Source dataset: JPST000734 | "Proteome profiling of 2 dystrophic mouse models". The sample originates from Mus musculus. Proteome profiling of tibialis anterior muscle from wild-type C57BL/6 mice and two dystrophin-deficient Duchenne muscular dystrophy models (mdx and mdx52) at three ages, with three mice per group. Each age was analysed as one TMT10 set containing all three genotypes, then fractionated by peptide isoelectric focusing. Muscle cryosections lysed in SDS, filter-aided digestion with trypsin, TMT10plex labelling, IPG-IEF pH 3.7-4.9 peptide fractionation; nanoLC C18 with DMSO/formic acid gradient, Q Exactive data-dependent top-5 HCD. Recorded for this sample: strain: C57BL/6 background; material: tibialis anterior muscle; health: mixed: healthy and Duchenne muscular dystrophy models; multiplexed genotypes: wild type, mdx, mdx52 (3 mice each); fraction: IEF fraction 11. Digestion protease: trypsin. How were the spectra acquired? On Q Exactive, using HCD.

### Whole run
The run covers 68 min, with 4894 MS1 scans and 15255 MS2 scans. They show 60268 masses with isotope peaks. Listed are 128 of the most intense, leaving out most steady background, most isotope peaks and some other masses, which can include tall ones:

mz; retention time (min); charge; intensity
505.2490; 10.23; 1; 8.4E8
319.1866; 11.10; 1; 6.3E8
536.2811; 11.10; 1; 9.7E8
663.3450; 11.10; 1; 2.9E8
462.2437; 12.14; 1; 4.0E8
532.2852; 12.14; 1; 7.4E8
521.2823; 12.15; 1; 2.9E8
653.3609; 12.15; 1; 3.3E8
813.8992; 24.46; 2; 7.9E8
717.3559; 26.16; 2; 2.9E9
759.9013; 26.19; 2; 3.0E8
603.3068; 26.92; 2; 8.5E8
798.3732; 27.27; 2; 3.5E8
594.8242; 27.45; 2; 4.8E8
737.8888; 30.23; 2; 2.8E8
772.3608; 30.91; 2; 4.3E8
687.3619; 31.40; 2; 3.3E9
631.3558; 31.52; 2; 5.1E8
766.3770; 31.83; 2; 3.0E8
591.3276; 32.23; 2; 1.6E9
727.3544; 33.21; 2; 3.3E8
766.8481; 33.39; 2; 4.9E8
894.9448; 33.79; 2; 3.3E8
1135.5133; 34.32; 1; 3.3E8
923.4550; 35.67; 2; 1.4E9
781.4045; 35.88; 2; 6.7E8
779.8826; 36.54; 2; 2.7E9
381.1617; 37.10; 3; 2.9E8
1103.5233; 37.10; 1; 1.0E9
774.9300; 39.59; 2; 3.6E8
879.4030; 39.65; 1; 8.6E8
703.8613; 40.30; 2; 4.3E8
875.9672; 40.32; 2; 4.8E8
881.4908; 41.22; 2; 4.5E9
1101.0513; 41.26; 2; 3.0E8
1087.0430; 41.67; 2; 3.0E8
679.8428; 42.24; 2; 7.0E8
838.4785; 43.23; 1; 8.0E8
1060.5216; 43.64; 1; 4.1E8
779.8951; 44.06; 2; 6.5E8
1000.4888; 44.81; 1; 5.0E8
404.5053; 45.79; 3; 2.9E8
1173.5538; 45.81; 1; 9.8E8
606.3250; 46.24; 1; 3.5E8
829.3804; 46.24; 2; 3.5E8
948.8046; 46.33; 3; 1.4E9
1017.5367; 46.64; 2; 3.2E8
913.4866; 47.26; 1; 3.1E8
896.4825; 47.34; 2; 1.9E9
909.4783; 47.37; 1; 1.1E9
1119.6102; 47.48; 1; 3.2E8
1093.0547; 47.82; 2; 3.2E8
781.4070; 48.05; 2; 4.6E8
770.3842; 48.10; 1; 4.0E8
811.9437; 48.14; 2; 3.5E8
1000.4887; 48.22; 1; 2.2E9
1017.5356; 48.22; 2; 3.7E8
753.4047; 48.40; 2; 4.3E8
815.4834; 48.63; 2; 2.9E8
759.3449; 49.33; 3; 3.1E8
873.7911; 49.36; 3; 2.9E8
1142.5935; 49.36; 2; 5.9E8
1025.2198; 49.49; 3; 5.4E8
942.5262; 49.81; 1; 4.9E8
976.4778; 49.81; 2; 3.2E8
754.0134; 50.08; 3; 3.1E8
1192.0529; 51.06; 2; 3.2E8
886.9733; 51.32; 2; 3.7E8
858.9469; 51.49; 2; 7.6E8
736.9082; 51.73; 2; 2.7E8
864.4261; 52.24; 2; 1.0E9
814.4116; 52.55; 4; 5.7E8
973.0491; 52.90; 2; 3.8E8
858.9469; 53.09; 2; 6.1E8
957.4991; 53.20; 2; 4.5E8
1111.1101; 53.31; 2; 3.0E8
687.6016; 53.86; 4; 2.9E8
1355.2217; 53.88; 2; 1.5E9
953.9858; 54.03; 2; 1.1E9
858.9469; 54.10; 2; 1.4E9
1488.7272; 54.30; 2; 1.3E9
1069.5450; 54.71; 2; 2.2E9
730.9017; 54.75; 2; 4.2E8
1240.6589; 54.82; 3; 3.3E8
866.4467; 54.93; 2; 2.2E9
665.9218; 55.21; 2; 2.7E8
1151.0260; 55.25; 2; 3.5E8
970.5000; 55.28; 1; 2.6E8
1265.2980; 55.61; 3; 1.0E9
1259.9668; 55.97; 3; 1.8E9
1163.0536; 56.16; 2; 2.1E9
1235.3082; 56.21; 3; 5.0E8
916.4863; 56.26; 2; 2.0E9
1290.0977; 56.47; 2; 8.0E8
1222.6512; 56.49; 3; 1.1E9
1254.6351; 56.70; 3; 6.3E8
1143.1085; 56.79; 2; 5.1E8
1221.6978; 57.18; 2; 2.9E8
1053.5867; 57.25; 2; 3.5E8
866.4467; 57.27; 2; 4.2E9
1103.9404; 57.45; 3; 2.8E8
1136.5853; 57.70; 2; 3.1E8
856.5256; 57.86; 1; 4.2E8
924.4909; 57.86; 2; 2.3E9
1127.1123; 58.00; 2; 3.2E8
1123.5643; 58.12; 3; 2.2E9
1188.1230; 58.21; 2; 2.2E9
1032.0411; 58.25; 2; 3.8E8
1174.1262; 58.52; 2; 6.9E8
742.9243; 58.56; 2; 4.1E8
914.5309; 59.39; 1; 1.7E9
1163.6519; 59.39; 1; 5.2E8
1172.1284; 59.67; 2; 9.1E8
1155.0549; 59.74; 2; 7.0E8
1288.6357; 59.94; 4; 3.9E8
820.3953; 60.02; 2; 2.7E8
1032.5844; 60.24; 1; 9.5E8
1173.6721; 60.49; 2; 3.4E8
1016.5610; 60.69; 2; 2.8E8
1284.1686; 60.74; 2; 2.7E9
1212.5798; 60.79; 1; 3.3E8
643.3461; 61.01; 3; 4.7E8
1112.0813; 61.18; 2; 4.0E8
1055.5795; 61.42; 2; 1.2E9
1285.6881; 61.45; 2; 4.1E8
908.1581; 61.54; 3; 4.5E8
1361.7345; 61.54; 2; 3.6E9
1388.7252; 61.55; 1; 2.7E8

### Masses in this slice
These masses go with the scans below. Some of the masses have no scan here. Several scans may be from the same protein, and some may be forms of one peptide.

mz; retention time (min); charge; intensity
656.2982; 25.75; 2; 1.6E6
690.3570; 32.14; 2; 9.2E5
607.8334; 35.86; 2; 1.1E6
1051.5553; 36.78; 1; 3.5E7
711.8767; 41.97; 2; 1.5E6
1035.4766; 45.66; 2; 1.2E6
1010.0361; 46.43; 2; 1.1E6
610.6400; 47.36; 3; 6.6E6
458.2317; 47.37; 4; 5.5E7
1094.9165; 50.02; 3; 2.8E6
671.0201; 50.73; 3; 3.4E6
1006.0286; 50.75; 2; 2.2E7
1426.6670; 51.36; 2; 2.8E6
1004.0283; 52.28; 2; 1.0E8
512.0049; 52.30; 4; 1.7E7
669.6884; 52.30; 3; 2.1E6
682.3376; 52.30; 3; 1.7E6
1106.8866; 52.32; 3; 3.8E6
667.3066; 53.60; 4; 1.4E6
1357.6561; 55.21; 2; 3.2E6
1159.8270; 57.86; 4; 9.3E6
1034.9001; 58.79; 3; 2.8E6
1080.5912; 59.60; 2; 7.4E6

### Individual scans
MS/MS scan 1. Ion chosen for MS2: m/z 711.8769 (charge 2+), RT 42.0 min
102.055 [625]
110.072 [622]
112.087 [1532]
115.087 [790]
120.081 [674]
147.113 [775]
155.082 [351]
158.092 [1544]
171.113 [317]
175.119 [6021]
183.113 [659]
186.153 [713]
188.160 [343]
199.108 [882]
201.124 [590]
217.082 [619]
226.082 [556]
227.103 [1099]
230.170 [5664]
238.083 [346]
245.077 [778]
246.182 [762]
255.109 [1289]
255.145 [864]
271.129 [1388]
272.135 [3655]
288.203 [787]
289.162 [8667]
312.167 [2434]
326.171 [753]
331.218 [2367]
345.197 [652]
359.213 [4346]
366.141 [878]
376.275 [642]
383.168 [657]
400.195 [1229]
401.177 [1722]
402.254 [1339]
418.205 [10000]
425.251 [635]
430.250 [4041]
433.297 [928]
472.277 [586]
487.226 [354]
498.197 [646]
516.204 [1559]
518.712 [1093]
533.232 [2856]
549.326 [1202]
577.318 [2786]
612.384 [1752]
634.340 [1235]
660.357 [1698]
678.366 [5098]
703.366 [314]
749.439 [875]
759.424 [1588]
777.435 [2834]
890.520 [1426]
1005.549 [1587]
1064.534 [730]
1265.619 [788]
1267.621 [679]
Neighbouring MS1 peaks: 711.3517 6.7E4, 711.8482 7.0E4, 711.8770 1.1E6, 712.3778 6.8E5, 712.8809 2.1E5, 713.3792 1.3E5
Assignment: (+229.16)-EAFTVIDQ(+0.98)NR (0.85); or (+229.16)-EAFTVIDQN(+0.98)R (0.10)
Ion assignments (first sequence):
102.055 [625] imm(E)
110.072 [622] ?
112.087 [1532] imm(R-NH3)
115.087 [790] ?
120.081 [674] imm(F)
147.113 [775] ?
155.082 [351] ?
158.092 [1544] y1-NH3
171.113 [317] ?
175.119 [6021] y1
183.113 [659] int TV-H2O
186.153 [713] ?
188.160 [343] ?
199.108 [882] ?
201.124 [590] int TV
217.082 [619] int DQ(+0.98)-CO
226.082 [556] ?
227.103 [1099] ?
230.170 [5664] cleaved tag
238.083 [346] ?
245.077 [778] int DQ(+0.98)
246.182 [762] ?
255.109 [1289] ?
255.145 [864] ?
271.129 [1388] ?
272.135 [3655] y2-NH3
288.203 [787] ?
289.162 [8667] y2
312.167 [2434] ?
326.171 [753] ?
331.218 [2367] a1
345.197 [652] ?
359.213 [4346] b1
366.141 [878] ?
376.275 [642] ?
383.168 [657] ?
400.195 [1229] y3-H2O
401.177 [1722] y3-NH3
402.254 [1339] a2
418.205 [10000] y3
425.251 [635] ?
430.250 [4041] b2
433.297 [928] ?
472.277 [586] ?
487.226 [354] ?
498.197 [646] ?
516.204 [1559] y4-NH3
518.712 [1093] ?
533.232 [2856] y4
549.326 [1202] a3
577.318 [2786] b3
612.384 [1752] ?
634.340 [1235] ?
660.357 [1698] b4-H2O
678.366 [5098] b4
703.366 [314] precursor-NH3++
749.439 [875] a5
759.424 [1588] b5-H2O
777.435 [2834] b5
890.520 [1426] b6
1005.549 [1587] b7
1064.534 [730] y9
1265.619 [788] ?
1267.621 [679] ?

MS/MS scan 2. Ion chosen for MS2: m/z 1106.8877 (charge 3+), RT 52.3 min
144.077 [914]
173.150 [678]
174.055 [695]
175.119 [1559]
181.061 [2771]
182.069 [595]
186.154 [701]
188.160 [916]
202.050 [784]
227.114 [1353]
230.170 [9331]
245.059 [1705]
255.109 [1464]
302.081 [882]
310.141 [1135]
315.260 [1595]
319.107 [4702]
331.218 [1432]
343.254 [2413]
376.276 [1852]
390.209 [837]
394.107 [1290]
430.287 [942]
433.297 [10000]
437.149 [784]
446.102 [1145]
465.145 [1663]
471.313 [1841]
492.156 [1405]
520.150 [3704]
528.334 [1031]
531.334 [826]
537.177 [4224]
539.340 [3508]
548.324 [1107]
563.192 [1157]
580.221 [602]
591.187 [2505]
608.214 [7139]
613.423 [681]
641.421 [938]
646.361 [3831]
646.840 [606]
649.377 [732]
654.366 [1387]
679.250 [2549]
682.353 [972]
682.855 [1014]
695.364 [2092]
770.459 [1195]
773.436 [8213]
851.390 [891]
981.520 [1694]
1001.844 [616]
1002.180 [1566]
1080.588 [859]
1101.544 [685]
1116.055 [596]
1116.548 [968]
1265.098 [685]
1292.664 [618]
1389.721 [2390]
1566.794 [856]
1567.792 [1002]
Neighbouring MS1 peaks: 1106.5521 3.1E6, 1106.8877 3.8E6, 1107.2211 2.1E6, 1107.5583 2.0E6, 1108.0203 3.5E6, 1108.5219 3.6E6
Assignment: (+229.16)-FSQEEIK(+100.02)NM(+15.99)WAAFPPDVGGNVDYK(+229.16) isolated at M+2 (0.30); or (+229.16)-FSQEEIK(+100.02)NMW(+15.99)AAFPPDVGGNVDYK(+229.16) isolated at M+2 (0.05)
Ion assignments (first sequence):
144.077 [914] ?
173.150 [678] ?
174.055 [695] ?
175.119 [1559] ?
181.061 [2771] ?
182.069 [595] ?
186.154 [701] ?
188.160 [916] ?
202.050 [784] ?
227.114 [1353] ?
230.170 [9331] cleaved tag
245.059 [1705] ?
255.109 [1464] ?
302.081 [882] ?
310.141 [1135] ?
315.260 [1595] ?
319.107 [4702] ?
331.218 [1432] ?
343.254 [2413] ?
376.276 [1852] y1
390.209 [837] ?
394.107 [1290] ?
430.287 [942] ?
433.297 [10000] ?
437.149 [784] ?
446.102 [1145] ?
465.145 [1663] ?
471.313 [1841] ?
492.156 [1405] ?
520.150 [3704] ?
528.334 [1031] ?
531.334 [826] ?
537.177 [4224] ?
539.340 [3508] y2
548.324 [1107] ?
563.192 [1157] ?
580.221 [602] ?
591.187 [2505] ?
608.214 [7139] ?
613.423 [681] ?
641.421 [938] ?
646.361 [3831] ?
646.840 [606] y10++
649.377 [732] ?
654.366 [1387] y3
679.250 [2549] ?
682.353 [972] ?
682.855 [1014] ?
695.364 [2092] y11++
770.459 [1195] ?
773.436 [8213] ?
851.390 [891] ?
981.520 [1694] y7
1001.844 [616] ?
1002.180 [1566] ?
1080.588 [859] y8
1101.544 [685] ?
1116.055 [596] ?
1116.548 [968] ?
1265.098 [685] ?
1292.664 [618] y10
1389.721 [2390] y11
1566.794 [856] ?
1567.792 [1002] ?

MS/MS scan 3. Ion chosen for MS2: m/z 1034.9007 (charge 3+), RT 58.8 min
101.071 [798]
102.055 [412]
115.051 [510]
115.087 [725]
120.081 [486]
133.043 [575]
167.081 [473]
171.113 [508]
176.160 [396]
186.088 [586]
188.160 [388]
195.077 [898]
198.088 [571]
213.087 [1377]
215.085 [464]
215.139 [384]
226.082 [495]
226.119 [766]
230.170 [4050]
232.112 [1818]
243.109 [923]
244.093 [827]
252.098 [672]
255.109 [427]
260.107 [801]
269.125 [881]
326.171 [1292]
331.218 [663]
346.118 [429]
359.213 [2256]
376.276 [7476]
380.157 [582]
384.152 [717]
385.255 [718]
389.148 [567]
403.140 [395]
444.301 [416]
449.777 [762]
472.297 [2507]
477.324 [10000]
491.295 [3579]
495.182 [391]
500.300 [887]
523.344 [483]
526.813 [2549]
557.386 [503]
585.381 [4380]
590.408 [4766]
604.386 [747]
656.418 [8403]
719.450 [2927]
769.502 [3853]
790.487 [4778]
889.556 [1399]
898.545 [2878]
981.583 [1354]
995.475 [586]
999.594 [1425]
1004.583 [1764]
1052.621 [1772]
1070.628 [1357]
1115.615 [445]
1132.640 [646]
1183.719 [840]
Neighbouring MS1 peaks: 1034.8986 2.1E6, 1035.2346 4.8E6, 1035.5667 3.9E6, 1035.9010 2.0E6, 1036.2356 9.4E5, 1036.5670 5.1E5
Assignment: (+229.16)-ELLALETALGGQC(+57.02)VERQDVAEITK(+229.16) isolated at M+1 (0.80); or (+229.16)-ELLALETALGGQ(+0.98)C(+57.02)VERQDVAEITK(+229.16) (0.15)
Ion assignments (first sequence):
101.071 [798] imm(Q)
102.055 [412] imm(E)
115.051 [510] int GG
115.087 [725] ?
120.081 [486] ?
133.043 [575] imm(C(cam))
167.081 [473] ?
171.113 [508] int LG
176.160 [396] ?
186.088 [586] int GQ
188.160 [388] ?
195.077 [898] ?
198.088 [571] ?
213.087 [1377] ?
215.085 [464] ?
215.139 [384] int IT
226.082 [495] ?
226.119 [766] ?
230.170 [4050] cleaved tag
232.112 [1818] int C(+57.02)V-CO
243.109 [923] int GGQ
244.093 [827] int QD
252.098 [672] ?
255.109 [427] ?
260.107 [801] int C(+57.02)V
269.125 [881] ?
326.171 [1292] ?
331.218 [663] a1
346.118 [429] int GQC(+57.02)
359.213 [2256] b1
376.276 [7476] y1
380.157 [582] ?
384.152 [717] ?
385.255 [718] ?
389.148 [567] int C(+57.02)VE
403.140 [395] int GGQC(+57.02)
444.301 [416] a2
449.777 [762] ?
472.297 [2507] b2
477.324 [10000] y2
491.295 [3579] ?
495.182 [391] ?
500.300 [887] ?
523.344 [483] ?
526.813 [2549] ?
557.386 [503] a3
585.381 [4380] b3
590.408 [4766] y3
604.386 [747] ?
656.418 [8403] b4
719.450 [2927] y4
769.502 [3853] b5
790.487 [4778] y5
889.556 [1399] y6
898.545 [2878] b6
981.583 [1354] b7-H2O
995.475 [586] ?
999.594 [1425] b7
1004.583 [1764] y7
1052.621 [1772] b8-H2O
1070.628 [1357] b8
1115.615 [445] y8-NH3
1132.640 [646] y8
1183.719 [840] b9

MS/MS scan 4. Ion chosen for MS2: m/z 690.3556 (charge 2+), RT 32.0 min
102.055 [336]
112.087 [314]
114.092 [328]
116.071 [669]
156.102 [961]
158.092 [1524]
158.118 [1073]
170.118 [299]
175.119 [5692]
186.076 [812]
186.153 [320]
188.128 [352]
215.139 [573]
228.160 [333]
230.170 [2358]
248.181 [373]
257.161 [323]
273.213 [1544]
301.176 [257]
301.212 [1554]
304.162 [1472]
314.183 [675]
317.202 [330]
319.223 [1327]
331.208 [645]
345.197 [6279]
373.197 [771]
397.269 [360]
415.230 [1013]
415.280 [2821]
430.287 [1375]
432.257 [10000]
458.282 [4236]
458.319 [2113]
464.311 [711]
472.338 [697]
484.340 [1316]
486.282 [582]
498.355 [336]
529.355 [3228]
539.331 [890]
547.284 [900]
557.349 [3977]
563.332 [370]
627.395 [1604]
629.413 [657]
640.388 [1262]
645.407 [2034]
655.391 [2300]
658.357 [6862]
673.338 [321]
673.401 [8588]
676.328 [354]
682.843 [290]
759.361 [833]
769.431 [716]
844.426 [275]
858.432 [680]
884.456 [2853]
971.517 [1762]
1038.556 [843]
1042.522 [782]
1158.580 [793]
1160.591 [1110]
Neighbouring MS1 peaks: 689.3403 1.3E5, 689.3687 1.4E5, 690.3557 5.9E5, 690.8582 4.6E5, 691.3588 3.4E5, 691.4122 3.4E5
Assignment: (+229.16)-DLVM(+15.99)EDTGVR (0.99)
Ion assignments:
102.055 [336] imm(E)
112.087 [314] imm(R-NH3)
114.092 [328] ?
116.071 [669] ?
156.102 [961] ?
158.092 [1524] y1-NH3
158.118 [1073] ?
170.118 [299] ?
175.119 [5692] y1
186.076 [812] ?
186.153 [320] ?
188.128 [352] ?
215.139 [573] ?
228.160 [333] ?
230.170 [2358] cleaved tag
248.181 [373] ?
257.161 [323] y2-NH3
273.213 [1544] ?
301.176 [257] ?
301.212 [1554] ?
304.162 [1472] ?
314.183 [675] y3-NH3
317.202 [330] a1
319.223 [1327] ?
331.208 [645] y3
345.197 [6279] b1
373.197 [771] ?
397.269 [360] ?
415.230 [1013] y4-NH3
415.280 [2821] ?
430.287 [1375] a2
432.257 [10000] y4
458.282 [4236] b2
458.319 [2113] ?
464.311 [711] ?
472.338 [697] ?
484.340 [1316] ?
486.282 [582] ?
498.355 [336] ?
529.355 [3228] a3
539.331 [890] ?
547.284 [900] y5
557.349 [3977] b3
563.332 [370] ?
627.395 [1604] ?
629.413 [657] ?
640.388 [1262] b4-CH4SO
645.407 [2034] ?
655.391 [2300] ?
658.357 [6862] precursor-CH4SO++
673.338 [321] ?
673.401 [8588] ?
676.328 [354] y6
682.843 [290] ?
759.361 [833] y7-CH4SO
769.431 [716] b5-CH4SO
844.426 [275] ?
858.432 [680] y8-CH4SO
884.456 [2853] b6-CH4SO
971.517 [1762] y9-CH4SO
1038.556 [843] ?
1042.522 [782] b8-CH4SO
1158.580 [793] ?
1160.591 [1110] ?

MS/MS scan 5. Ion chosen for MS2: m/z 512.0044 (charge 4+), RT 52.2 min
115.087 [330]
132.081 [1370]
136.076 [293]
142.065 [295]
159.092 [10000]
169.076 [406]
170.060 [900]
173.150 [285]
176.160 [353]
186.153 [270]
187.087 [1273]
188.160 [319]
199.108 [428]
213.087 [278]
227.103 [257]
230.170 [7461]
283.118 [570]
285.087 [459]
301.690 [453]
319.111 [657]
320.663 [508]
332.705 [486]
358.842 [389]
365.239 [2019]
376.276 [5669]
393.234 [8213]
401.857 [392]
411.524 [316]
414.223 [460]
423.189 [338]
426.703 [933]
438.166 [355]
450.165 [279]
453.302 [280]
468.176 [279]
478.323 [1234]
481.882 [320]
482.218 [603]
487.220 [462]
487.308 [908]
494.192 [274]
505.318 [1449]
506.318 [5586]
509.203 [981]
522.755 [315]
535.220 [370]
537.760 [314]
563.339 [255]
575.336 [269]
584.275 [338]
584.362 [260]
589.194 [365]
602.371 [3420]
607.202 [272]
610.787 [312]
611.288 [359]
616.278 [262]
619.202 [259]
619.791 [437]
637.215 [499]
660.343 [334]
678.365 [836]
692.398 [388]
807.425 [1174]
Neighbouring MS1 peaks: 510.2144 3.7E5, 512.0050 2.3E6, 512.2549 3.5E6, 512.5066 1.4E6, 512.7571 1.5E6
Assignment: (+229.16)-YLWDASVEPDPEK(+229.16) plus a calcium ion in place of two protons (+37.947 Da), site not determined (0.90)
Ion assignments:
115.087 [330] ?
132.081 [1370] ?
136.076 [293] imm(Y)
142.065 [295] ?
159.092 [10000] imm(W)
169.076 [406] ?
170.060 [900] ?
173.150 [285] ?
176.160 [353] ?
186.153 [270] ?
187.087 [1273] ?
188.160 [319] ?
199.108 [428] int EP-CO
213.087 [278] ?
227.103 [257] int EP
230.170 [7461] cleaved tag
283.118 [570] ?
285.087 [459] ?
301.690 [453] y3++
319.111 [657] ?
320.663 [508] ?
332.705 [486] ?
358.842 [389] ?
365.239 [2019] a1
376.276 [5669] y1
393.234 [8213] b1
401.857 [392] ?
411.524 [316] ?
414.223 [460] ?
423.189 [338] ?
426.703 [933] y5++
438.166 [355] ?
450.165 [279] ?
453.302 [280] ?
468.176 [279] ?
478.323 [1234] a2
481.882 [320] ?
482.218 [603] y6-H2O++
487.220 [462] ?
487.308 [908] y2-H2O
494.192 [274] ?
505.318 [1449] y2
506.318 [5586] b2
509.203 [981] ?
522.755 [315] ?
535.220 [370] ?
537.760 [314] ?
563.339 [255] ?
575.336 [269] ?
584.275 [338] y8++
584.362 [260] y3-H2O
589.194 [365] ?
602.371 [3420] y3
607.202 [272] ?
610.787 [312] y9-H2O++
611.288 [359] y9-H2O++ 13C
616.278 [262] ?
619.202 [259] ?
619.791 [437] y9++
637.215 [499] ?
660.343 [334] ?
678.365 [836] ?
692.398 [388] b3
807.425 [1174] b4

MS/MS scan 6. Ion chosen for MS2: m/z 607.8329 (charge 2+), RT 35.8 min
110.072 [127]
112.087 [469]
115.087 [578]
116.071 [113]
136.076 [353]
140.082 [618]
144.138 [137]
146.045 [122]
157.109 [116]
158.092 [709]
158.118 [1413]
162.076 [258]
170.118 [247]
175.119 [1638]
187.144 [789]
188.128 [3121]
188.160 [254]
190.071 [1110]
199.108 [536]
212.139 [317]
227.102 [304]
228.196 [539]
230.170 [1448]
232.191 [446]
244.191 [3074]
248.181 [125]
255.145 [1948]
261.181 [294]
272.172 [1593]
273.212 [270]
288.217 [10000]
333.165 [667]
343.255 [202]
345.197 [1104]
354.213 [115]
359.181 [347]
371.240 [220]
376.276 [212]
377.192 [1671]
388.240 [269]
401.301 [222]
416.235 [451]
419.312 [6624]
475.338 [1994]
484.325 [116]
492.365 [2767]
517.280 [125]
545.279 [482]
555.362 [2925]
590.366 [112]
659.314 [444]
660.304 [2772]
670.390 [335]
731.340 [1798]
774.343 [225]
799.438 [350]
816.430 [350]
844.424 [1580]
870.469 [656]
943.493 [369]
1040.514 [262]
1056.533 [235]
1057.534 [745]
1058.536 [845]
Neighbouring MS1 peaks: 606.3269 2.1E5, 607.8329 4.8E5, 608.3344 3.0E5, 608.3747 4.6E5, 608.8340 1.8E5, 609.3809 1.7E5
Assignment: (+229.16)-DAQ(+0.98)DALVPR (0.99)
Ion assignments:
110.072 [127] ?
112.087 [469] imm(R-NH3)
115.087 [578] ?
116.071 [113] ?
136.076 [353] ?
140.082 [618] ?
144.138 [137] ?
146.045 [122] ?
157.109 [116] y1-H2O
158.092 [709] y1-NH3
158.118 [1413] ?
162.076 [258] ?
170.118 [247] ?
175.119 [1638] y1
187.144 [789] ?
188.128 [3121] ?
188.160 [254] ?
190.071 [1110] ?
199.108 [536] ?
212.139 [317] ?
227.102 [304] ?
228.196 [539] ?
230.170 [1448] cleaved tag
232.191 [446] ?
244.191 [3074] ?
248.181 [125] ?
255.145 [1948] y2-NH3
261.181 [294] ?
272.172 [1593] y2
273.212 [270] ?
288.217 [10000] ?
333.165 [667] ?
343.255 [202] ?
345.197 [1104] b1
354.213 [115] y3-NH3
359.181 [347] ?
371.240 [220] y3
376.276 [212] ?
377.192 [1671] ?
388.240 [269] a2
401.301 [222] ?
416.235 [451] b2
419.312 [6624] ?
475.338 [1994] ?
484.325 [116] y4
492.365 [2767] ?
517.280 [125] a3
545.279 [482] b3
555.362 [2925] y5
590.366 [112] ?
659.314 [444] ?
660.304 [2772] b4
670.390 [335] y6
731.340 [1798] b5
774.343 [225] ?
799.438 [350] y7
816.430 [350] a6
844.424 [1580] b6
870.469 [656] y8
943.493 [369] b7
1040.514 [262] ?
1056.533 [235] ?
1057.534 [745] ?
1058.536 [845] ?

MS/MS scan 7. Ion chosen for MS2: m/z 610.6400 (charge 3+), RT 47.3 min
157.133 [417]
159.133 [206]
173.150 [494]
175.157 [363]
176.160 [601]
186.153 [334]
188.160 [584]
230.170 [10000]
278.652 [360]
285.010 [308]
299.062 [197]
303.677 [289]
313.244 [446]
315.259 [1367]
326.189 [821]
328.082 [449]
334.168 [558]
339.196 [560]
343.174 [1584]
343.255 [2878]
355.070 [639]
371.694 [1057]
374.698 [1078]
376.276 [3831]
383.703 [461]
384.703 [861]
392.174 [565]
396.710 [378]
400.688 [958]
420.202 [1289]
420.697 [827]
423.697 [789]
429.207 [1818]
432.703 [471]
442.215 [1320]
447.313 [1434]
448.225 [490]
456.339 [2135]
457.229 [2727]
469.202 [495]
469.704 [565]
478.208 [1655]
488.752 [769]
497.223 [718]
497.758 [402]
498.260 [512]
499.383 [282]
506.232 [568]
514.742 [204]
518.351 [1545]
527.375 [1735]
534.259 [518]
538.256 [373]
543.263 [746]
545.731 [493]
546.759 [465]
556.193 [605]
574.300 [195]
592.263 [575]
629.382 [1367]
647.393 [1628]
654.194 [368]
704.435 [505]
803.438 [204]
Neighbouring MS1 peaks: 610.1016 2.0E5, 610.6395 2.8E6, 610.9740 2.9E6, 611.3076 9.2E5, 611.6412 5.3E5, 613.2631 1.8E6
Assignment: (+229.16)-ILAC(+57.02)DDLDEAAK(+229.16) with a calcium ion in place of two protons (+37.947 Da); the site is not settled (0.90)
Ion assignments:
157.133 [417] ?
159.133 [206] ?
173.150 [494] ?
175.157 [363] ?
176.160 [601] ?
186.153 [334] ?
188.160 [584] ?
230.170 [10000] cleaved tag
278.652 [360] ?
285.010 [308] ?
299.062 [197] ?
303.677 [289] ?
313.244 [446] ?
315.259 [1367] a1
326.189 [821] ?
328.082 [449] ?
334.168 [558] ?
339.196 [560] ?
343.174 [1584] ?
343.255 [2878] b1
355.070 [639] ?
371.694 [1057] ?
374.698 [1078] ?
376.276 [3831] y1
383.703 [461] ?
384.703 [861] ?
392.174 [565] y5-NH3++
396.710 [378] ?
400.688 [958] y5++
420.202 [1289] ?
420.697 [827] ?
423.697 [789] ?
429.207 [1818] ?
432.703 [471] ?
442.215 [1320] ?
447.313 [1434] y2
448.225 [490] y6-H2O++
456.339 [2135] b2
457.229 [2727] y6++
469.202 [495] ?
469.704 [565] ?
478.208 [1655] ?
488.752 [769] ?
497.223 [718] ?
497.758 [402] ?
498.260 [512] ?
499.383 [282] a3
506.232 [568] y7-NH3++
514.742 [204] y7++
518.351 [1545] y3
527.375 [1735] b3
534.259 [518] ?
538.256 [373] ?
543.263 [746] ?
545.731 [493] ?
546.759 [465] ?
556.193 [605] ?
574.300 [195] ?
592.263 [575] ?
629.382 [1367] y4-H2O
647.393 [1628] y4
654.194 [368] ?
704.435 [505] ?
803.438 [204] ?

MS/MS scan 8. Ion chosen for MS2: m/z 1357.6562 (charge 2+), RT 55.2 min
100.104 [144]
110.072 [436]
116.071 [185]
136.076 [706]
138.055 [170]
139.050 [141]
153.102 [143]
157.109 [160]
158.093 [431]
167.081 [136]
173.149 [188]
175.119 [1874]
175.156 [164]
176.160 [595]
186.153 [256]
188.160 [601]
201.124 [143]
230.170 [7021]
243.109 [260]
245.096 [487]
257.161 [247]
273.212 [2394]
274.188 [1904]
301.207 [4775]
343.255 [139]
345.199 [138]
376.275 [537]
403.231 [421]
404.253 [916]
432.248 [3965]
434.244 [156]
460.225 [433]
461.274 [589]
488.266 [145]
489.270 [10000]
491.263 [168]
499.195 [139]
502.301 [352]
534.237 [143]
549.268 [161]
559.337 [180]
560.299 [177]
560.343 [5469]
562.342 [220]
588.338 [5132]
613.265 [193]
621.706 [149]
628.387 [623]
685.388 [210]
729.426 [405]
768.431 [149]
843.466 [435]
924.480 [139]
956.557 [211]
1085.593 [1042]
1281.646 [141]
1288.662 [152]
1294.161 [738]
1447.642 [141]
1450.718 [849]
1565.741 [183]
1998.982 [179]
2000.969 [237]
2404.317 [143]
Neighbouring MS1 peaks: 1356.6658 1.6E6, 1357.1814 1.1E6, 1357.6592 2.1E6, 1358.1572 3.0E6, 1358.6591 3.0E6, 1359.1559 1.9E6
Assignment: (+229.16)-AMGVPM(+15.99)M(+15.99)GLDYSDEINQVVEVR (0.99)
Ion assignments:
100.104 [144] ?
110.072 [436] ?
116.071 [185] ?
136.076 [706] imm(Y)
138.055 [170] ?
139.050 [141] ?
153.102 [143] ?
157.109 [160] y1-H2O
158.093 [431] y1-NH3
167.081 [136] ?
173.149 [188] ?
175.119 [1874] y1
175.156 [164] ?
176.160 [595] ?
186.153 [256] ?
188.160 [601] ?
201.124 [143] ?
230.170 [7021] cleaved tag
243.109 [260] int NQ
245.096 [487] int PM(+15.99)
257.161 [247] y2-NH3
273.212 [2394] a1
274.188 [1904] y2
301.207 [4775] b1
343.255 [139] ?
345.199 [138] ?
376.275 [537] ?
403.231 [421] y3
404.253 [916] a2
432.248 [3965] b2
434.244 [156] ?
460.225 [433] ?
461.274 [589] a3
488.266 [145] ?
489.270 [10000] b3
491.263 [168] ?
499.195 [139] ?
502.301 [352] y4
534.237 [143] ?
549.268 [161] ?
559.337 [180] ?
560.299 [177] ?
560.343 [5469] a4
562.342 [220] ?
588.338 [5132] b4
613.265 [193] ?
621.706 [149] ?
628.387 [623] ?
685.388 [210] b5
729.426 [405] y6
768.431 [149] b6-CH4SO
843.466 [435] y7
924.480 [139] ?
956.557 [211] y8
1085.593 [1042] y9
1281.646 [141] ?
1288.662 [152] ?
1294.161 [738] ?
1447.642 [141] ?
1450.718 [849] y12
1565.741 [183] y13
1998.982 [179] ?
2000.969 [237] ?
2404.317 [143] ?

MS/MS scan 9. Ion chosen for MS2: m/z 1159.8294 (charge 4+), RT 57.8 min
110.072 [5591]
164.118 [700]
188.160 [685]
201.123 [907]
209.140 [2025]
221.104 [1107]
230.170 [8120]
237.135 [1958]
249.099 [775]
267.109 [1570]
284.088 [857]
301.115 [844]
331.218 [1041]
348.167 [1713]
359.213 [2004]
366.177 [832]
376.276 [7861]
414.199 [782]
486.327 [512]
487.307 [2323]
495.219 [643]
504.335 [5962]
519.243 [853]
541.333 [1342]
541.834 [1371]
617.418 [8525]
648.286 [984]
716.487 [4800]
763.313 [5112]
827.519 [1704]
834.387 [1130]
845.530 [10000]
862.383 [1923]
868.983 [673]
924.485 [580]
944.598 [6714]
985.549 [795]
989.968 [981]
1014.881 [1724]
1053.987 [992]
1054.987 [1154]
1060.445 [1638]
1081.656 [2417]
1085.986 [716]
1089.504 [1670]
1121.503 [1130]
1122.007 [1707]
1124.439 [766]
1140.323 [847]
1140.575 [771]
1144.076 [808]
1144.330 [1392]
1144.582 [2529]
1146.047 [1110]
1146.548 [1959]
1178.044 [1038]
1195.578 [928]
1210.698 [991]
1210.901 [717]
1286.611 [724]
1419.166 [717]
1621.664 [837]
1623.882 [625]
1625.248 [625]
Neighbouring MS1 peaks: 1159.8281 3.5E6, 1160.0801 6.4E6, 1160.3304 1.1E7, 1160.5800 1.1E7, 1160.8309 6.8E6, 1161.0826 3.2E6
Assignment: (+229.16)-EC(+57.02)EDVM(+15.99)DW(+31.99)INDK(+229.16)EAIVTSEELGQDLEHVEVLQK(+229.16) (0.80)
Ion assignments:
110.072 [5591] imm(H)
164.118 [700] ?
188.160 [685] ?
201.123 [907] int VT
209.140 [2025] int HV-CO
221.104 [1107] ?
230.170 [8120] cleaved tag
237.135 [1958] int HV
249.099 [775] int EH-H2O
267.109 [1570] int EH
284.088 [857] ?
301.115 [844] int GQD
331.218 [1041] a1
348.167 [1713] int EHV-H2O
359.213 [2004] b1
366.177 [832] int EHV
376.276 [7861] y1
414.199 [782] int LGQD
486.327 [512] y2-H2O
487.307 [2323] y2-NH3
495.219 [643] int DLEH
504.335 [5962] y2
519.243 [853] b2
541.333 [1342] y7++
541.834 [1371] y7++ 13C
617.418 [8525] y3
648.286 [984] b3
716.487 [4800] y4
763.313 [5112] b4
827.519 [1704] y5-H2O
834.387 [1130] a5
845.530 [10000] y5
862.383 [1923] b5
868.983 [673] y13++
924.485 [580] ?
944.598 [6714] y6
985.549 [795] ?
989.968 [981] ?
1014.881 [1724] ?
1053.987 [992] ?
1054.987 [1154] ?
1060.445 [1638] b7-CH4SO
1081.656 [2417] y7
1085.986 [716] b13++
1089.504 [1670] ?
1121.503 [1130] b14++
1122.007 [1707] b14++ 13C
1124.439 [766] b7
1140.323 [847] ?
1140.575 [771] ?
1144.076 [808] ?
1144.330 [1392] ?
1144.582 [2529] ?
1146.047 [1110] ?
1146.548 [1959] ?
1178.044 [1038] b15++
1195.578 [928] ?
1210.698 [991] y8
1210.901 [717] ?
1286.611 [724] ?
1419.166 [717] ?
1621.664 [837] ?
1623.882 [625] y12
1625.248 [625] ?

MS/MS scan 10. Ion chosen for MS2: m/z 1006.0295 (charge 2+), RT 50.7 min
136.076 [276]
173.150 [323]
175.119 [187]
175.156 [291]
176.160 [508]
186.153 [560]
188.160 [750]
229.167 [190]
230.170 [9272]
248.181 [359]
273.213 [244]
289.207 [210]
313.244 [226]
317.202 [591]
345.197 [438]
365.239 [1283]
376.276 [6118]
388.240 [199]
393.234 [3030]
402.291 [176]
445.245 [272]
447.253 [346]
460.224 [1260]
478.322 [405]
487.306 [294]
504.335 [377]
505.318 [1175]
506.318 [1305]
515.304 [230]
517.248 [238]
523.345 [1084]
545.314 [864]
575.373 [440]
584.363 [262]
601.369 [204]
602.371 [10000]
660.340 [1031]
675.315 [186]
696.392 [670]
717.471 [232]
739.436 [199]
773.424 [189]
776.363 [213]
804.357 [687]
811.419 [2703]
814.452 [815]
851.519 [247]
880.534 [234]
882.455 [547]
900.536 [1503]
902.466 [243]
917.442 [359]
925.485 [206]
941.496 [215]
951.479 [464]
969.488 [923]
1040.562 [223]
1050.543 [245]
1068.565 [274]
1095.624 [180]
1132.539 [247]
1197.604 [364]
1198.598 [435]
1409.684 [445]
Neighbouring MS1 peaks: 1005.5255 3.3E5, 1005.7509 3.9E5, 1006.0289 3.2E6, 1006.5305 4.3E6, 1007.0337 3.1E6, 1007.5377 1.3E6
Relative to scan 5, the neutral mass is about 33.94 Da lighter. Shared peaks include scan 5's b1, b2, y1, y2 and y3.
Assignment: (+229.16)-YLW(+3.99)DASVEPDPEK(+229.16) (0.90)
Ion assignments:
136.076 [276] imm(Y)
173.150 [323] ?
175.119 [187] ?
175.156 [291] ?
176.160 [508] ?
186.153 [560] ?
188.160 [750] ?
229.167 [190] ?
230.170 [9272] cleaved tag
248.181 [359] ?
273.213 [244] ?
289.207 [210] ?
313.244 [226] ?
317.202 [591] ?
345.197 [438] ?
365.239 [1283] a1
376.276 [6118] y1
388.240 [199] ?
393.234 [3030] b1
402.291 [176] ?
445.245 [272] ?
447.253 [346] ?
460.224 [1260] ?
478.322 [405] a2
487.306 [294] y2-H2O
504.335 [377] ?
505.318 [1175] y2
506.318 [1305] b2
515.304 [230] ?
517.248 [238] ?
523.345 [1084] ?
545.314 [864] ?
575.373 [440] ?
584.363 [262] y3-H2O
601.369 [204] ?
602.371 [10000] y3
660.340 [1031] ?
675.315 [186] ?
696.392 [670] b3
717.471 [232] ?
739.436 [199] ?
773.424 [189] ?
776.363 [213] ?
804.357 [687] ?
811.419 [2703] b4
814.452 [815] y5
851.519 [247] ?
880.534 [234] ?
882.455 [547] b5
900.536 [1503] ?
902.466 [243] ?
917.442 [359] ?
925.485 [206] y6-H2O
941.496 [215] a6
951.479 [464] b6-H2O
969.488 [923] b6
1040.562 [223] a7
1050.543 [245] b7-H2O
1068.565 [274] b7
1095.624 [180] ?
1132.539 [247] ?
1197.604 [364] b8
1198.598 [435] b8 13C
1409.684 [445] b10

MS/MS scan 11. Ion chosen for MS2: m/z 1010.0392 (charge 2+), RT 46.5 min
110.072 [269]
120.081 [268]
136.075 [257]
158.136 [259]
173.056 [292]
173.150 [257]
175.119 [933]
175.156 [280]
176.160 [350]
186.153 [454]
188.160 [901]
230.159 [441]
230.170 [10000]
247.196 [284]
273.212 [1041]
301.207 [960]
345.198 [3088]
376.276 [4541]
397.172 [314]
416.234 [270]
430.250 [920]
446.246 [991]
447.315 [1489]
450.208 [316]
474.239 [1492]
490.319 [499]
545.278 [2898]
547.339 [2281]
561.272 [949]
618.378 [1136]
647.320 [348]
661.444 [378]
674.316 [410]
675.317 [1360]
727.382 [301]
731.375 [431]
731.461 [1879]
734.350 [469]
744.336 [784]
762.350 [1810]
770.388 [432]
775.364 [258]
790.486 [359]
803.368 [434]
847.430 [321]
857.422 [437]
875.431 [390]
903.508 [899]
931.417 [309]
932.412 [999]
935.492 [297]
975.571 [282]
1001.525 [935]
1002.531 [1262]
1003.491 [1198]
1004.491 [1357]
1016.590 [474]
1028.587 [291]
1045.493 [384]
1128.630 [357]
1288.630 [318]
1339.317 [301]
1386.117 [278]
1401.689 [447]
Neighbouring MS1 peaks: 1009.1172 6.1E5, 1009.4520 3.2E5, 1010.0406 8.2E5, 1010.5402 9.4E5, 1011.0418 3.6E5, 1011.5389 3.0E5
Assignment: (+229.16)-DESNSIQLGDLAGNK(+229.16) (0.99)
Ion assignments:
110.072 [269] ?
120.081 [268] ?
136.075 [257] ?
158.136 [259] ?
173.056 [292] int GD
173.150 [257] ?
175.119 [933] ?
175.156 [280] ?
176.160 [350] ?
186.153 [454] ?
188.160 [901] ?
230.159 [441] ?
230.170 [10000] cleaved tag
247.196 [284] ?
273.212 [1041] ?
301.207 [960] ?
345.198 [3088] b1
376.276 [4541] y1
397.172 [314] ?
416.234 [270] ?
430.250 [920] ?
446.246 [991] a2
447.315 [1489] ?
450.208 [316] ?
474.239 [1492] b2
490.319 [499] y2
545.278 [2898] ?
547.339 [2281] y3
561.272 [949] b3
618.378 [1136] y4
647.320 [348] a4
661.444 [378] ?
674.316 [410] ?
675.317 [1360] b4
727.382 [301] ?
731.375 [431] ?
731.461 [1879] y5
734.350 [469] a5
744.336 [784] b5-H2O
762.350 [1810] b5
770.388 [432] ?
775.364 [258] ?
790.486 [359] ?
803.368 [434] ?
847.430 [321] a6
857.422 [437] b6-H2O
875.431 [390] b6
903.508 [899] y7
931.417 [309] ?
932.412 [999] ?
935.492 [297] ?
975.571 [282] ?
1001.525 [935] precursor-NH3++
1002.531 [1262] ?
1003.491 [1198] b7
1004.491 [1357] b7 13C
1016.590 [474] y8
1028.587 [291] ?
1045.493 [384] ?
1128.630 [357] ?
1288.630 [318] b10
1339.317 [301] ?
1386.117 [278] ?
1401.689 [447] ?

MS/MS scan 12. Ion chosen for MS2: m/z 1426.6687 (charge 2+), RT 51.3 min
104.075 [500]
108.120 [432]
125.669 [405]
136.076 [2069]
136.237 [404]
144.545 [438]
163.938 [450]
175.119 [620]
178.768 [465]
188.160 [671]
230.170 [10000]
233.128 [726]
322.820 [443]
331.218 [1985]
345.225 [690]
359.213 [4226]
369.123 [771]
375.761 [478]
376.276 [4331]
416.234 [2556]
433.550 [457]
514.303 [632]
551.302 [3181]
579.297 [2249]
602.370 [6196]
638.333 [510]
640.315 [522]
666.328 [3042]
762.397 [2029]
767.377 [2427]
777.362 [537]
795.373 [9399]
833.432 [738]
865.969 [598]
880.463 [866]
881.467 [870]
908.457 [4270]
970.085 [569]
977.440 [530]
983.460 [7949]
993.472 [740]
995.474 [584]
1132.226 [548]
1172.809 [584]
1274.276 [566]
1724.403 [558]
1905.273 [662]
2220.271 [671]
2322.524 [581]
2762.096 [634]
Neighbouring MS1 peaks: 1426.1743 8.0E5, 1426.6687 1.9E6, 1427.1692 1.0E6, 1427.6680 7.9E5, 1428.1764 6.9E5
Assignment: (+229.16)-EGYSELPYLDM(+15.99)ESVC(+57.02)AC(+57.02)PEK(+229.16) isolated at M+1 (0.95)
Ion assignments:
104.075 [500] ?
108.120 [432] ?
125.669 [405] ?
136.076 [2069] imm(Y)
136.237 [404] ?
144.545 [438] ?
163.938 [450] ?
175.119 [620] ?
178.768 [465] ?
188.160 [671] ?
230.170 [10000] cleaved tag
233.128 [726] ?
322.820 [443] ?
331.218 [1985] a1
345.225 [690] ?
359.213 [4226] b1
369.123 [771] ?
375.761 [478] ?
376.276 [4331] y1
416.234 [2556] b2
433.550 [457] ?
514.303 [632] ?
551.302 [3181] a3
579.297 [2249] b3
602.370 [6196] y3
638.333 [510] a4
640.315 [522] ?
666.328 [3042] b4
762.397 [2029] y4
767.377 [2427] a5
777.362 [537] b5-H2O
795.373 [9399] b5
833.432 [738] y5
865.969 [598] ?
880.463 [866] a6
881.467 [870] a6 13C
908.457 [4270] b6
970.085 [569] ?
977.440 [530] ?
983.460 [7949] ?
993.472 [740] y6
995.474 [584] ?
1132.226 [548] ?
1172.809 [584] ?
1274.276 [566] ?
1724.403 [558] ?
1905.273 [662] ?
2220.271 [671] ?
2322.524 [581] ?
2762.096 [634] ?

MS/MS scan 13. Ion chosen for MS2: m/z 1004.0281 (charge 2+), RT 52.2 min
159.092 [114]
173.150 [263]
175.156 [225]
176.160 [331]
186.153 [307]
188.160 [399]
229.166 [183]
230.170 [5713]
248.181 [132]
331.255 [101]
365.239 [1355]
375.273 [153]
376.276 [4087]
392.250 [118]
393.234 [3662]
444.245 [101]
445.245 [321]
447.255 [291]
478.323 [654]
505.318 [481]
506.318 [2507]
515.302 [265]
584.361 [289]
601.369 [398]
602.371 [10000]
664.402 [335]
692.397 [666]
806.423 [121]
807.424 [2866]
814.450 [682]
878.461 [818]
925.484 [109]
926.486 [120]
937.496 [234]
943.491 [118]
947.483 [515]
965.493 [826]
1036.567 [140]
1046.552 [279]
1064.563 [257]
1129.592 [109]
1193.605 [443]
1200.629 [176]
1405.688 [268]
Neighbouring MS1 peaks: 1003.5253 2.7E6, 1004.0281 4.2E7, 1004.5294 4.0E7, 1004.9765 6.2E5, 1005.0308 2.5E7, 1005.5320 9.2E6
Against scan 10, this peptide measures about 4.00 Da lighter. The peaks in common include that scan's b1, b2, y1, y2, y3 and y5. Shifted by that mass: scan 10's b3 to 692.397, b4 to 807.424, b5 to 878.461, b6 to 965.493, b7 to 1064.563.
Assignment: (+229.16)-YLWDASVEPDPEK(+229.16) (0.99)
Ion assignments:
159.092 [114] imm(W)
173.150 [263] ?
175.156 [225] ?
176.160 [331] ?
186.153 [307] ?
188.160 [399] ?
229.166 [183] ?
230.170 [5713] cleaved tag
248.181 [132] ?
331.255 [101] ?
365.239 [1355] a1
375.273 [153] ?
376.276 [4087] y1
392.250 [118] ?
393.234 [3662] b1
444.245 [101] ?
445.245 [321] ?
447.255 [291] ?
478.323 [654] a2
505.318 [481] y2
506.318 [2507] b2
515.302 [265] ?
584.361 [289] y3-H2O
601.369 [398] ?
602.371 [10000] y3
664.402 [335] a3
692.397 [666] b3
806.423 [121] ?
807.424 [2866] b4
814.450 [682] y5
878.461 [818] b5
925.484 [109] y6-H2O
926.486 [120] y6-H2O 13C
937.496 [234] a6
943.491 [118] y6
947.483 [515] b6-H2O
965.493 [826] b6
1036.567 [140] a7
1046.552 [279] b7-H2O
1064.563 [257] b7
1129.592 [109] y8
1193.605 [443] b8
1200.629 [176] y9
1405.688 [268] b10

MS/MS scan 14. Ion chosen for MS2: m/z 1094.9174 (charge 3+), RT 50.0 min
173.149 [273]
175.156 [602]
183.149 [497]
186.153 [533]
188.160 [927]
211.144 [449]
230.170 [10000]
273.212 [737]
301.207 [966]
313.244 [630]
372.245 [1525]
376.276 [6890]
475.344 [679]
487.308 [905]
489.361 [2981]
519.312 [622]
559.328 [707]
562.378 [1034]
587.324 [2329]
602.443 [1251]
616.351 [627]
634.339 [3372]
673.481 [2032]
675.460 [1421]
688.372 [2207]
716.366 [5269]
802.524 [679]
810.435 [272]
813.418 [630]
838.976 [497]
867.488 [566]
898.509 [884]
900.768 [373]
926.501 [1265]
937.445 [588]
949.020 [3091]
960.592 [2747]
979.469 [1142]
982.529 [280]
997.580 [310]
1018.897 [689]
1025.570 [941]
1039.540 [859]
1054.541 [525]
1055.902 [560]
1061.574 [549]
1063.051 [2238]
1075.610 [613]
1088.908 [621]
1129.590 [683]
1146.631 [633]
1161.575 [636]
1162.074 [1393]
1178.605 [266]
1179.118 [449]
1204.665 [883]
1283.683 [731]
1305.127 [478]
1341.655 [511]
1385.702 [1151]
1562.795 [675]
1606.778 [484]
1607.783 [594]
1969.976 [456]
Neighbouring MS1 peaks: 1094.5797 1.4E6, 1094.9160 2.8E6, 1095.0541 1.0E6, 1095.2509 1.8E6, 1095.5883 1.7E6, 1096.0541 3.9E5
Assignment: (+229.16)-EK(+100.02)EPIVGSTDYGK(+229.16)DEDSAEALLK(+229.16) isolated at M+1 (0.90)
Ion assignments:
173.149 [273] ?
175.156 [602] ?
183.149 [497] int PI-CO
186.153 [533] ?
188.160 [927] ?
211.144 [449] int PI
230.170 [10000] cleaved tag
273.212 [737] ?
301.207 [966] ?
313.244 [630] ?
372.245 [1525] ?
376.276 [6890] y1
475.344 [679] ?
487.308 [905] ?
489.361 [2981] y2
519.312 [622] ?
559.328 [707] a2
562.378 [1034] ?
587.324 [2329] b2
602.443 [1251] y3
616.351 [627] ?
634.339 [3372] ?
673.481 [2032] y4
675.460 [1421] ?
688.372 [2207] a3
716.366 [5269] b3
802.524 [679] y5
810.435 [272] ?
813.418 [630] b4
838.976 [497] y11++
867.488 [566] y12++
898.509 [884] a5
900.768 [373] ?
926.501 [1265] b5
937.445 [588] ?
949.020 [3091] y13++
960.592 [2747] y7
979.469 [1142] ?
982.529 [280] ?
997.580 [310] a6
1018.897 [689] ?
1025.570 [941] b6
1039.540 [859] b14++
1054.541 [525] ?
1055.902 [560] ?
1061.574 [549] ?
1063.051 [2238] ?
1075.610 [613] y8
1088.908 [621] precursor-NH3+++
1129.590 [683] ?
1146.631 [633] ?
1161.575 [636] b16++
1162.074 [1393] b16++ 13C
1178.605 [266] ?
1179.118 [449] ?
1204.665 [883] y9
1283.683 [731] y20++
1305.127 [478] b19++
1341.655 [511] ?
1385.702 [1151] b10
1562.795 [675] ?
1606.778 [484] ?
1607.783 [594] ?
1969.976 [456] ?

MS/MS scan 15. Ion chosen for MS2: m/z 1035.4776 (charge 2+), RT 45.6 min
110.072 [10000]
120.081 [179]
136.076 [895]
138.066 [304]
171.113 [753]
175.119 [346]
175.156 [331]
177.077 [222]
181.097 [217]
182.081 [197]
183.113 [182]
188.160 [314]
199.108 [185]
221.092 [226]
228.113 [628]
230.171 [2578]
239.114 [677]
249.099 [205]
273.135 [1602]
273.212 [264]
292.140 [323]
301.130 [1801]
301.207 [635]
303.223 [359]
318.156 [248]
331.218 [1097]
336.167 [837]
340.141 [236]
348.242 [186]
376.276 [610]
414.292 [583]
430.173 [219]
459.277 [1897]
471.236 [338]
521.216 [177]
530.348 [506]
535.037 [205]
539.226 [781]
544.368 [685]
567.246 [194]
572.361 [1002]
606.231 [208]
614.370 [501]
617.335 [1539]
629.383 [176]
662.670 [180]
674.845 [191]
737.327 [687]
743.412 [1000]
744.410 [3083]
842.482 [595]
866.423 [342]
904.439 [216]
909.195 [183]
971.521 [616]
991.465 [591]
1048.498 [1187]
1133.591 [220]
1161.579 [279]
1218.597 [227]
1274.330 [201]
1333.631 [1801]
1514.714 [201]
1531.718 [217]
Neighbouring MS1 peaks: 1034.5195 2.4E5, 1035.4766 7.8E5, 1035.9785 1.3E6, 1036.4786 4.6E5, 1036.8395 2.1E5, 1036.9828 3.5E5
Assignment: (+229.16)-TQLGDC(+57.02)SGIGDPTHYGY (0.99)
Ion assignments:
110.072 [10000] imm(H)
120.081 [179] ?
136.076 [895] imm(Y)
138.066 [304] ?
171.113 [753] int LG
175.119 [346] ?
175.156 [331] ?
177.077 [222] ?
181.097 [217] int PT-H2O
182.081 [197] y1
183.113 [182] ?
188.160 [314] ?
199.108 [185] int PT
221.092 [226] y2-H2O
228.113 [628] ?
230.171 [2578] cleaved tag
239.114 [677] int TH
249.099 [205] ?
273.135 [1602] int HY-CO
273.212 [264] ?
292.140 [323] ?
301.130 [1801] int HY
301.207 [635] ?
303.223 [359] a1
318.156 [248] int PTH-H2O
331.218 [1097] b1
336.167 [837] int PTH
340.141 [236] ?
348.242 [186] ?
376.276 [610] ?
414.292 [583] ?
430.173 [219] ?
459.277 [1897] b2
471.236 [338] ?
521.216 [177] y4-H2O
530.348 [506] ?
535.037 [205] ?
539.226 [781] y4
544.368 [685] a3
567.246 [194] ?
572.361 [1002] b3
606.231 [208] ?
614.370 [501] ?
617.335 [1539] ?
629.383 [176] b4
662.670 [180] ?
674.845 [191] ?
737.327 [687] y6
743.412 [1000] ?
744.410 [3083] b5
842.482 [595] ?
866.423 [342] ?
904.439 [216] b6
909.195 [183] ?
971.521 [616] ?
991.465 [591] b7
1048.498 [1187] b8
1133.591 [220] a9
1161.579 [279] b9
1218.597 [227] b10
1274.330 [201] ?
1333.631 [1801] b11
1514.714 [201] b13-NH3
1531.718 [217] b13

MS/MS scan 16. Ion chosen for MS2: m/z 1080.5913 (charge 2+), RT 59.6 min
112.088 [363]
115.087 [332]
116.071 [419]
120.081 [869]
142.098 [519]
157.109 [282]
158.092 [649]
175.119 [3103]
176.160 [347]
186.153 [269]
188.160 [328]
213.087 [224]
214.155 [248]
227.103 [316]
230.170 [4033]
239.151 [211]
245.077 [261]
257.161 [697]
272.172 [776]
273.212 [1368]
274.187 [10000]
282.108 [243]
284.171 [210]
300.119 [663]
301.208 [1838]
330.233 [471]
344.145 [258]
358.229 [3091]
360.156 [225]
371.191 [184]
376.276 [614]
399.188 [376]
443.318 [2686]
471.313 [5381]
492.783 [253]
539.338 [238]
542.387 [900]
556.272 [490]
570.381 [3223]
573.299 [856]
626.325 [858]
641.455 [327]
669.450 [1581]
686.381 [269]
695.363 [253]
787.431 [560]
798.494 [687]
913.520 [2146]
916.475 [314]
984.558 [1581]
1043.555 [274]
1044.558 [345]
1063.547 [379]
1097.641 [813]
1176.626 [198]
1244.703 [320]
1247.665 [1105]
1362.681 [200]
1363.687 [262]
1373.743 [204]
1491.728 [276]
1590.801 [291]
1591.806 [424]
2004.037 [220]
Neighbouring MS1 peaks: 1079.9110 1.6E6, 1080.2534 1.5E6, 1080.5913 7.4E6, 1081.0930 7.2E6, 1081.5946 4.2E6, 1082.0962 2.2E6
Assignment: (+229.16)-AGLVVEDALFETLPSDVR (0.99)
Ion assignments:
112.088 [363] imm(R-NH3)
115.087 [332] ?
116.071 [419] ?
120.081 [869] imm(F)
142.098 [519] ?
157.109 [282] y1-H2O
158.092 [649] y1-NH3
175.119 [3103] y1
176.160 [347] ?
186.153 [269] ?
188.160 [328] ?
213.087 [224] ?
214.155 [248] ?
227.103 [316] ?
230.170 [4033] cleaved tag
239.151 [211] ?
245.077 [261] int ED
257.161 [697] y2-NH3
272.172 [776] ?
273.212 [1368] a1
274.187 [10000] y2
282.108 [243] int PSD-H2O
284.171 [210] ?
300.119 [663] int PSD
301.208 [1838] b1
330.233 [471] a2
344.145 [258] int VED
358.229 [3091] b2
360.156 [225] ?
371.191 [184] ?
376.276 [614] ?
399.188 [376] int PSDV
443.318 [2686] a3
471.313 [5381] b3
492.783 [253] ?
539.338 [238] ?
542.387 [900] a4
556.272 [490] y5-NH3
570.381 [3223] b4
573.299 [856] y5
626.325 [858] ?
641.455 [327] a5
669.450 [1581] b5
686.381 [269] y6
695.363 [253] ?
787.431 [560] y7
798.494 [687] b6
913.520 [2146] b7
916.475 [314] y8
984.558 [1581] b8
1043.555 [274] ?
1044.558 [345] ?
1063.547 [379] y9
1097.641 [813] b9
1176.626 [198] y10
1244.703 [320] b10
1247.665 [1105] y11
1362.681 [200] y12
1363.687 [262] y12 13C
1373.743 [204] b11
1491.728 [276] y13
1590.801 [291] y14
1591.806 [424] y14 13C
2004.037 [220] ?

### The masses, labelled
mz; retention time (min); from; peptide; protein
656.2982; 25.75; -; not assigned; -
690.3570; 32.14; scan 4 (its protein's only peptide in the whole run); (+229.16)-DLVM(+15.99)EDTGVR; Gnl2 (rests on one peptide)
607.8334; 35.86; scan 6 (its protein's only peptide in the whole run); (+229.16)-DAQ(+0.98)DALVPR; Tceal5 (or a close relative) (rests on one peptide)
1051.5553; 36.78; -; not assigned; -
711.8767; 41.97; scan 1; (+229.16)-EAFTVIDQ(+0.98)NR (site uncertain); Myl11
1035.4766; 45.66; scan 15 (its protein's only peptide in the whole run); (+229.16)-TQLGDC(+57.02)SGIGDPTHYGY; Atp1b2 (rests on one peptide)
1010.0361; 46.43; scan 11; (+229.16)-DESNSIQLGDLAGNK(+229.16); Map4
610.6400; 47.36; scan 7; (+229.16)-ILAC(+57.02)DDLDEAAK(+229.16) and a calcium ion in place of two protons (+37.947 Da), position not fixed by the fragments; Sucla2
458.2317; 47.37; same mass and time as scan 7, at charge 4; (+229.16)-ILAC(+57.02)DDLDEAAK(+229.16) + a calcium ion in place of two protons (+37.947 Da) (site open); Sucla2
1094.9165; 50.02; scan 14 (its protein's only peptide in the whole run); (+229.16)-EK(+100.02)EPIVGSTDYGK(+229.16)DEDSAEALLK(+229.16) isolated at M+1; Sptan1 (rests on one peptide)
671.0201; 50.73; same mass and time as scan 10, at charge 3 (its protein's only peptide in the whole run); (+229.16)-YLW(+3.99)DASVEPDPEK(+229.16); Ndufb7 (rests on one peptide)
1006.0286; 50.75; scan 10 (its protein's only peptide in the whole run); (+229.16)-YLW(+3.99)DASVEPDPEK(+229.16); Ndufb7 (rests on one peptide)
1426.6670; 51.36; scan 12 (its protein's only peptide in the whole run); (+229.16)-EGYSELPYLDM(+15.99)ESVC(+57.02)AC(+57.02)PEK(+229.16) isolated at M+1; Sars2 (rests on one peptide)
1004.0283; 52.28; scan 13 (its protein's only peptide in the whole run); (+229.16)-YLWDASVEPDPEK(+229.16); Ndufb7 (rests on one peptide)
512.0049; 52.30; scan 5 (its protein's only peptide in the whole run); (+229.16)-YLWDASVEPDPEK(+229.16) + a calcium ion in place of two protons (+37.947 Da) (site open); Ndufb7 (rests on one peptide)
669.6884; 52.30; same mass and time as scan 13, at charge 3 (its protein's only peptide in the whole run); (+229.16)-YLWDASVEPDPEK(+229.16); Ndufb7 (rests on one peptide)
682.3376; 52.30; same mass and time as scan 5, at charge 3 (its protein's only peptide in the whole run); (+229.16)-YLWDASVEPDPEK(+229.16) with a calcium ion in place of two protons (+37.947 Da); the site is not settled; Ndufb7 (rests on one peptide)
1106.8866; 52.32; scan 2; (+229.16)-FSQEEIK(+100.02)NM(+15.99)WAAFPPDVGGNVDYK(+229.16) isolated at M+2 (only a guess); Myl11, if the peptide is right
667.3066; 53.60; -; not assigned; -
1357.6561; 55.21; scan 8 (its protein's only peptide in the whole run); (+229.16)-AMGVPM(+15.99)M(+15.99)GLDYSDEINQVVEVR; Pzp (rests on one peptide)
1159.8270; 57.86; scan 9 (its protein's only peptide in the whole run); (+229.16)-EC(+57.02)EDVM(+15.99)DW(+31.99)INDK(+229.16)EAIVTSEELGQDLEHVEVLQK(+229.16) (uncertain); Sptan1, if the peptide is right (rests on one peptide)
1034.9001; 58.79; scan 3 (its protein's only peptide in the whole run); (+229.16)-ELLALETALGGQC(+57.02)VERQDVAEITK(+229.16) isolated at M+1 (uncertain); Tcap (rests on one peptide)
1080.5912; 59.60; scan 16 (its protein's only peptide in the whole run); (+229.16)-AGLVVEDALFETLPSDVR; Lrrc8c (rests on one peptide)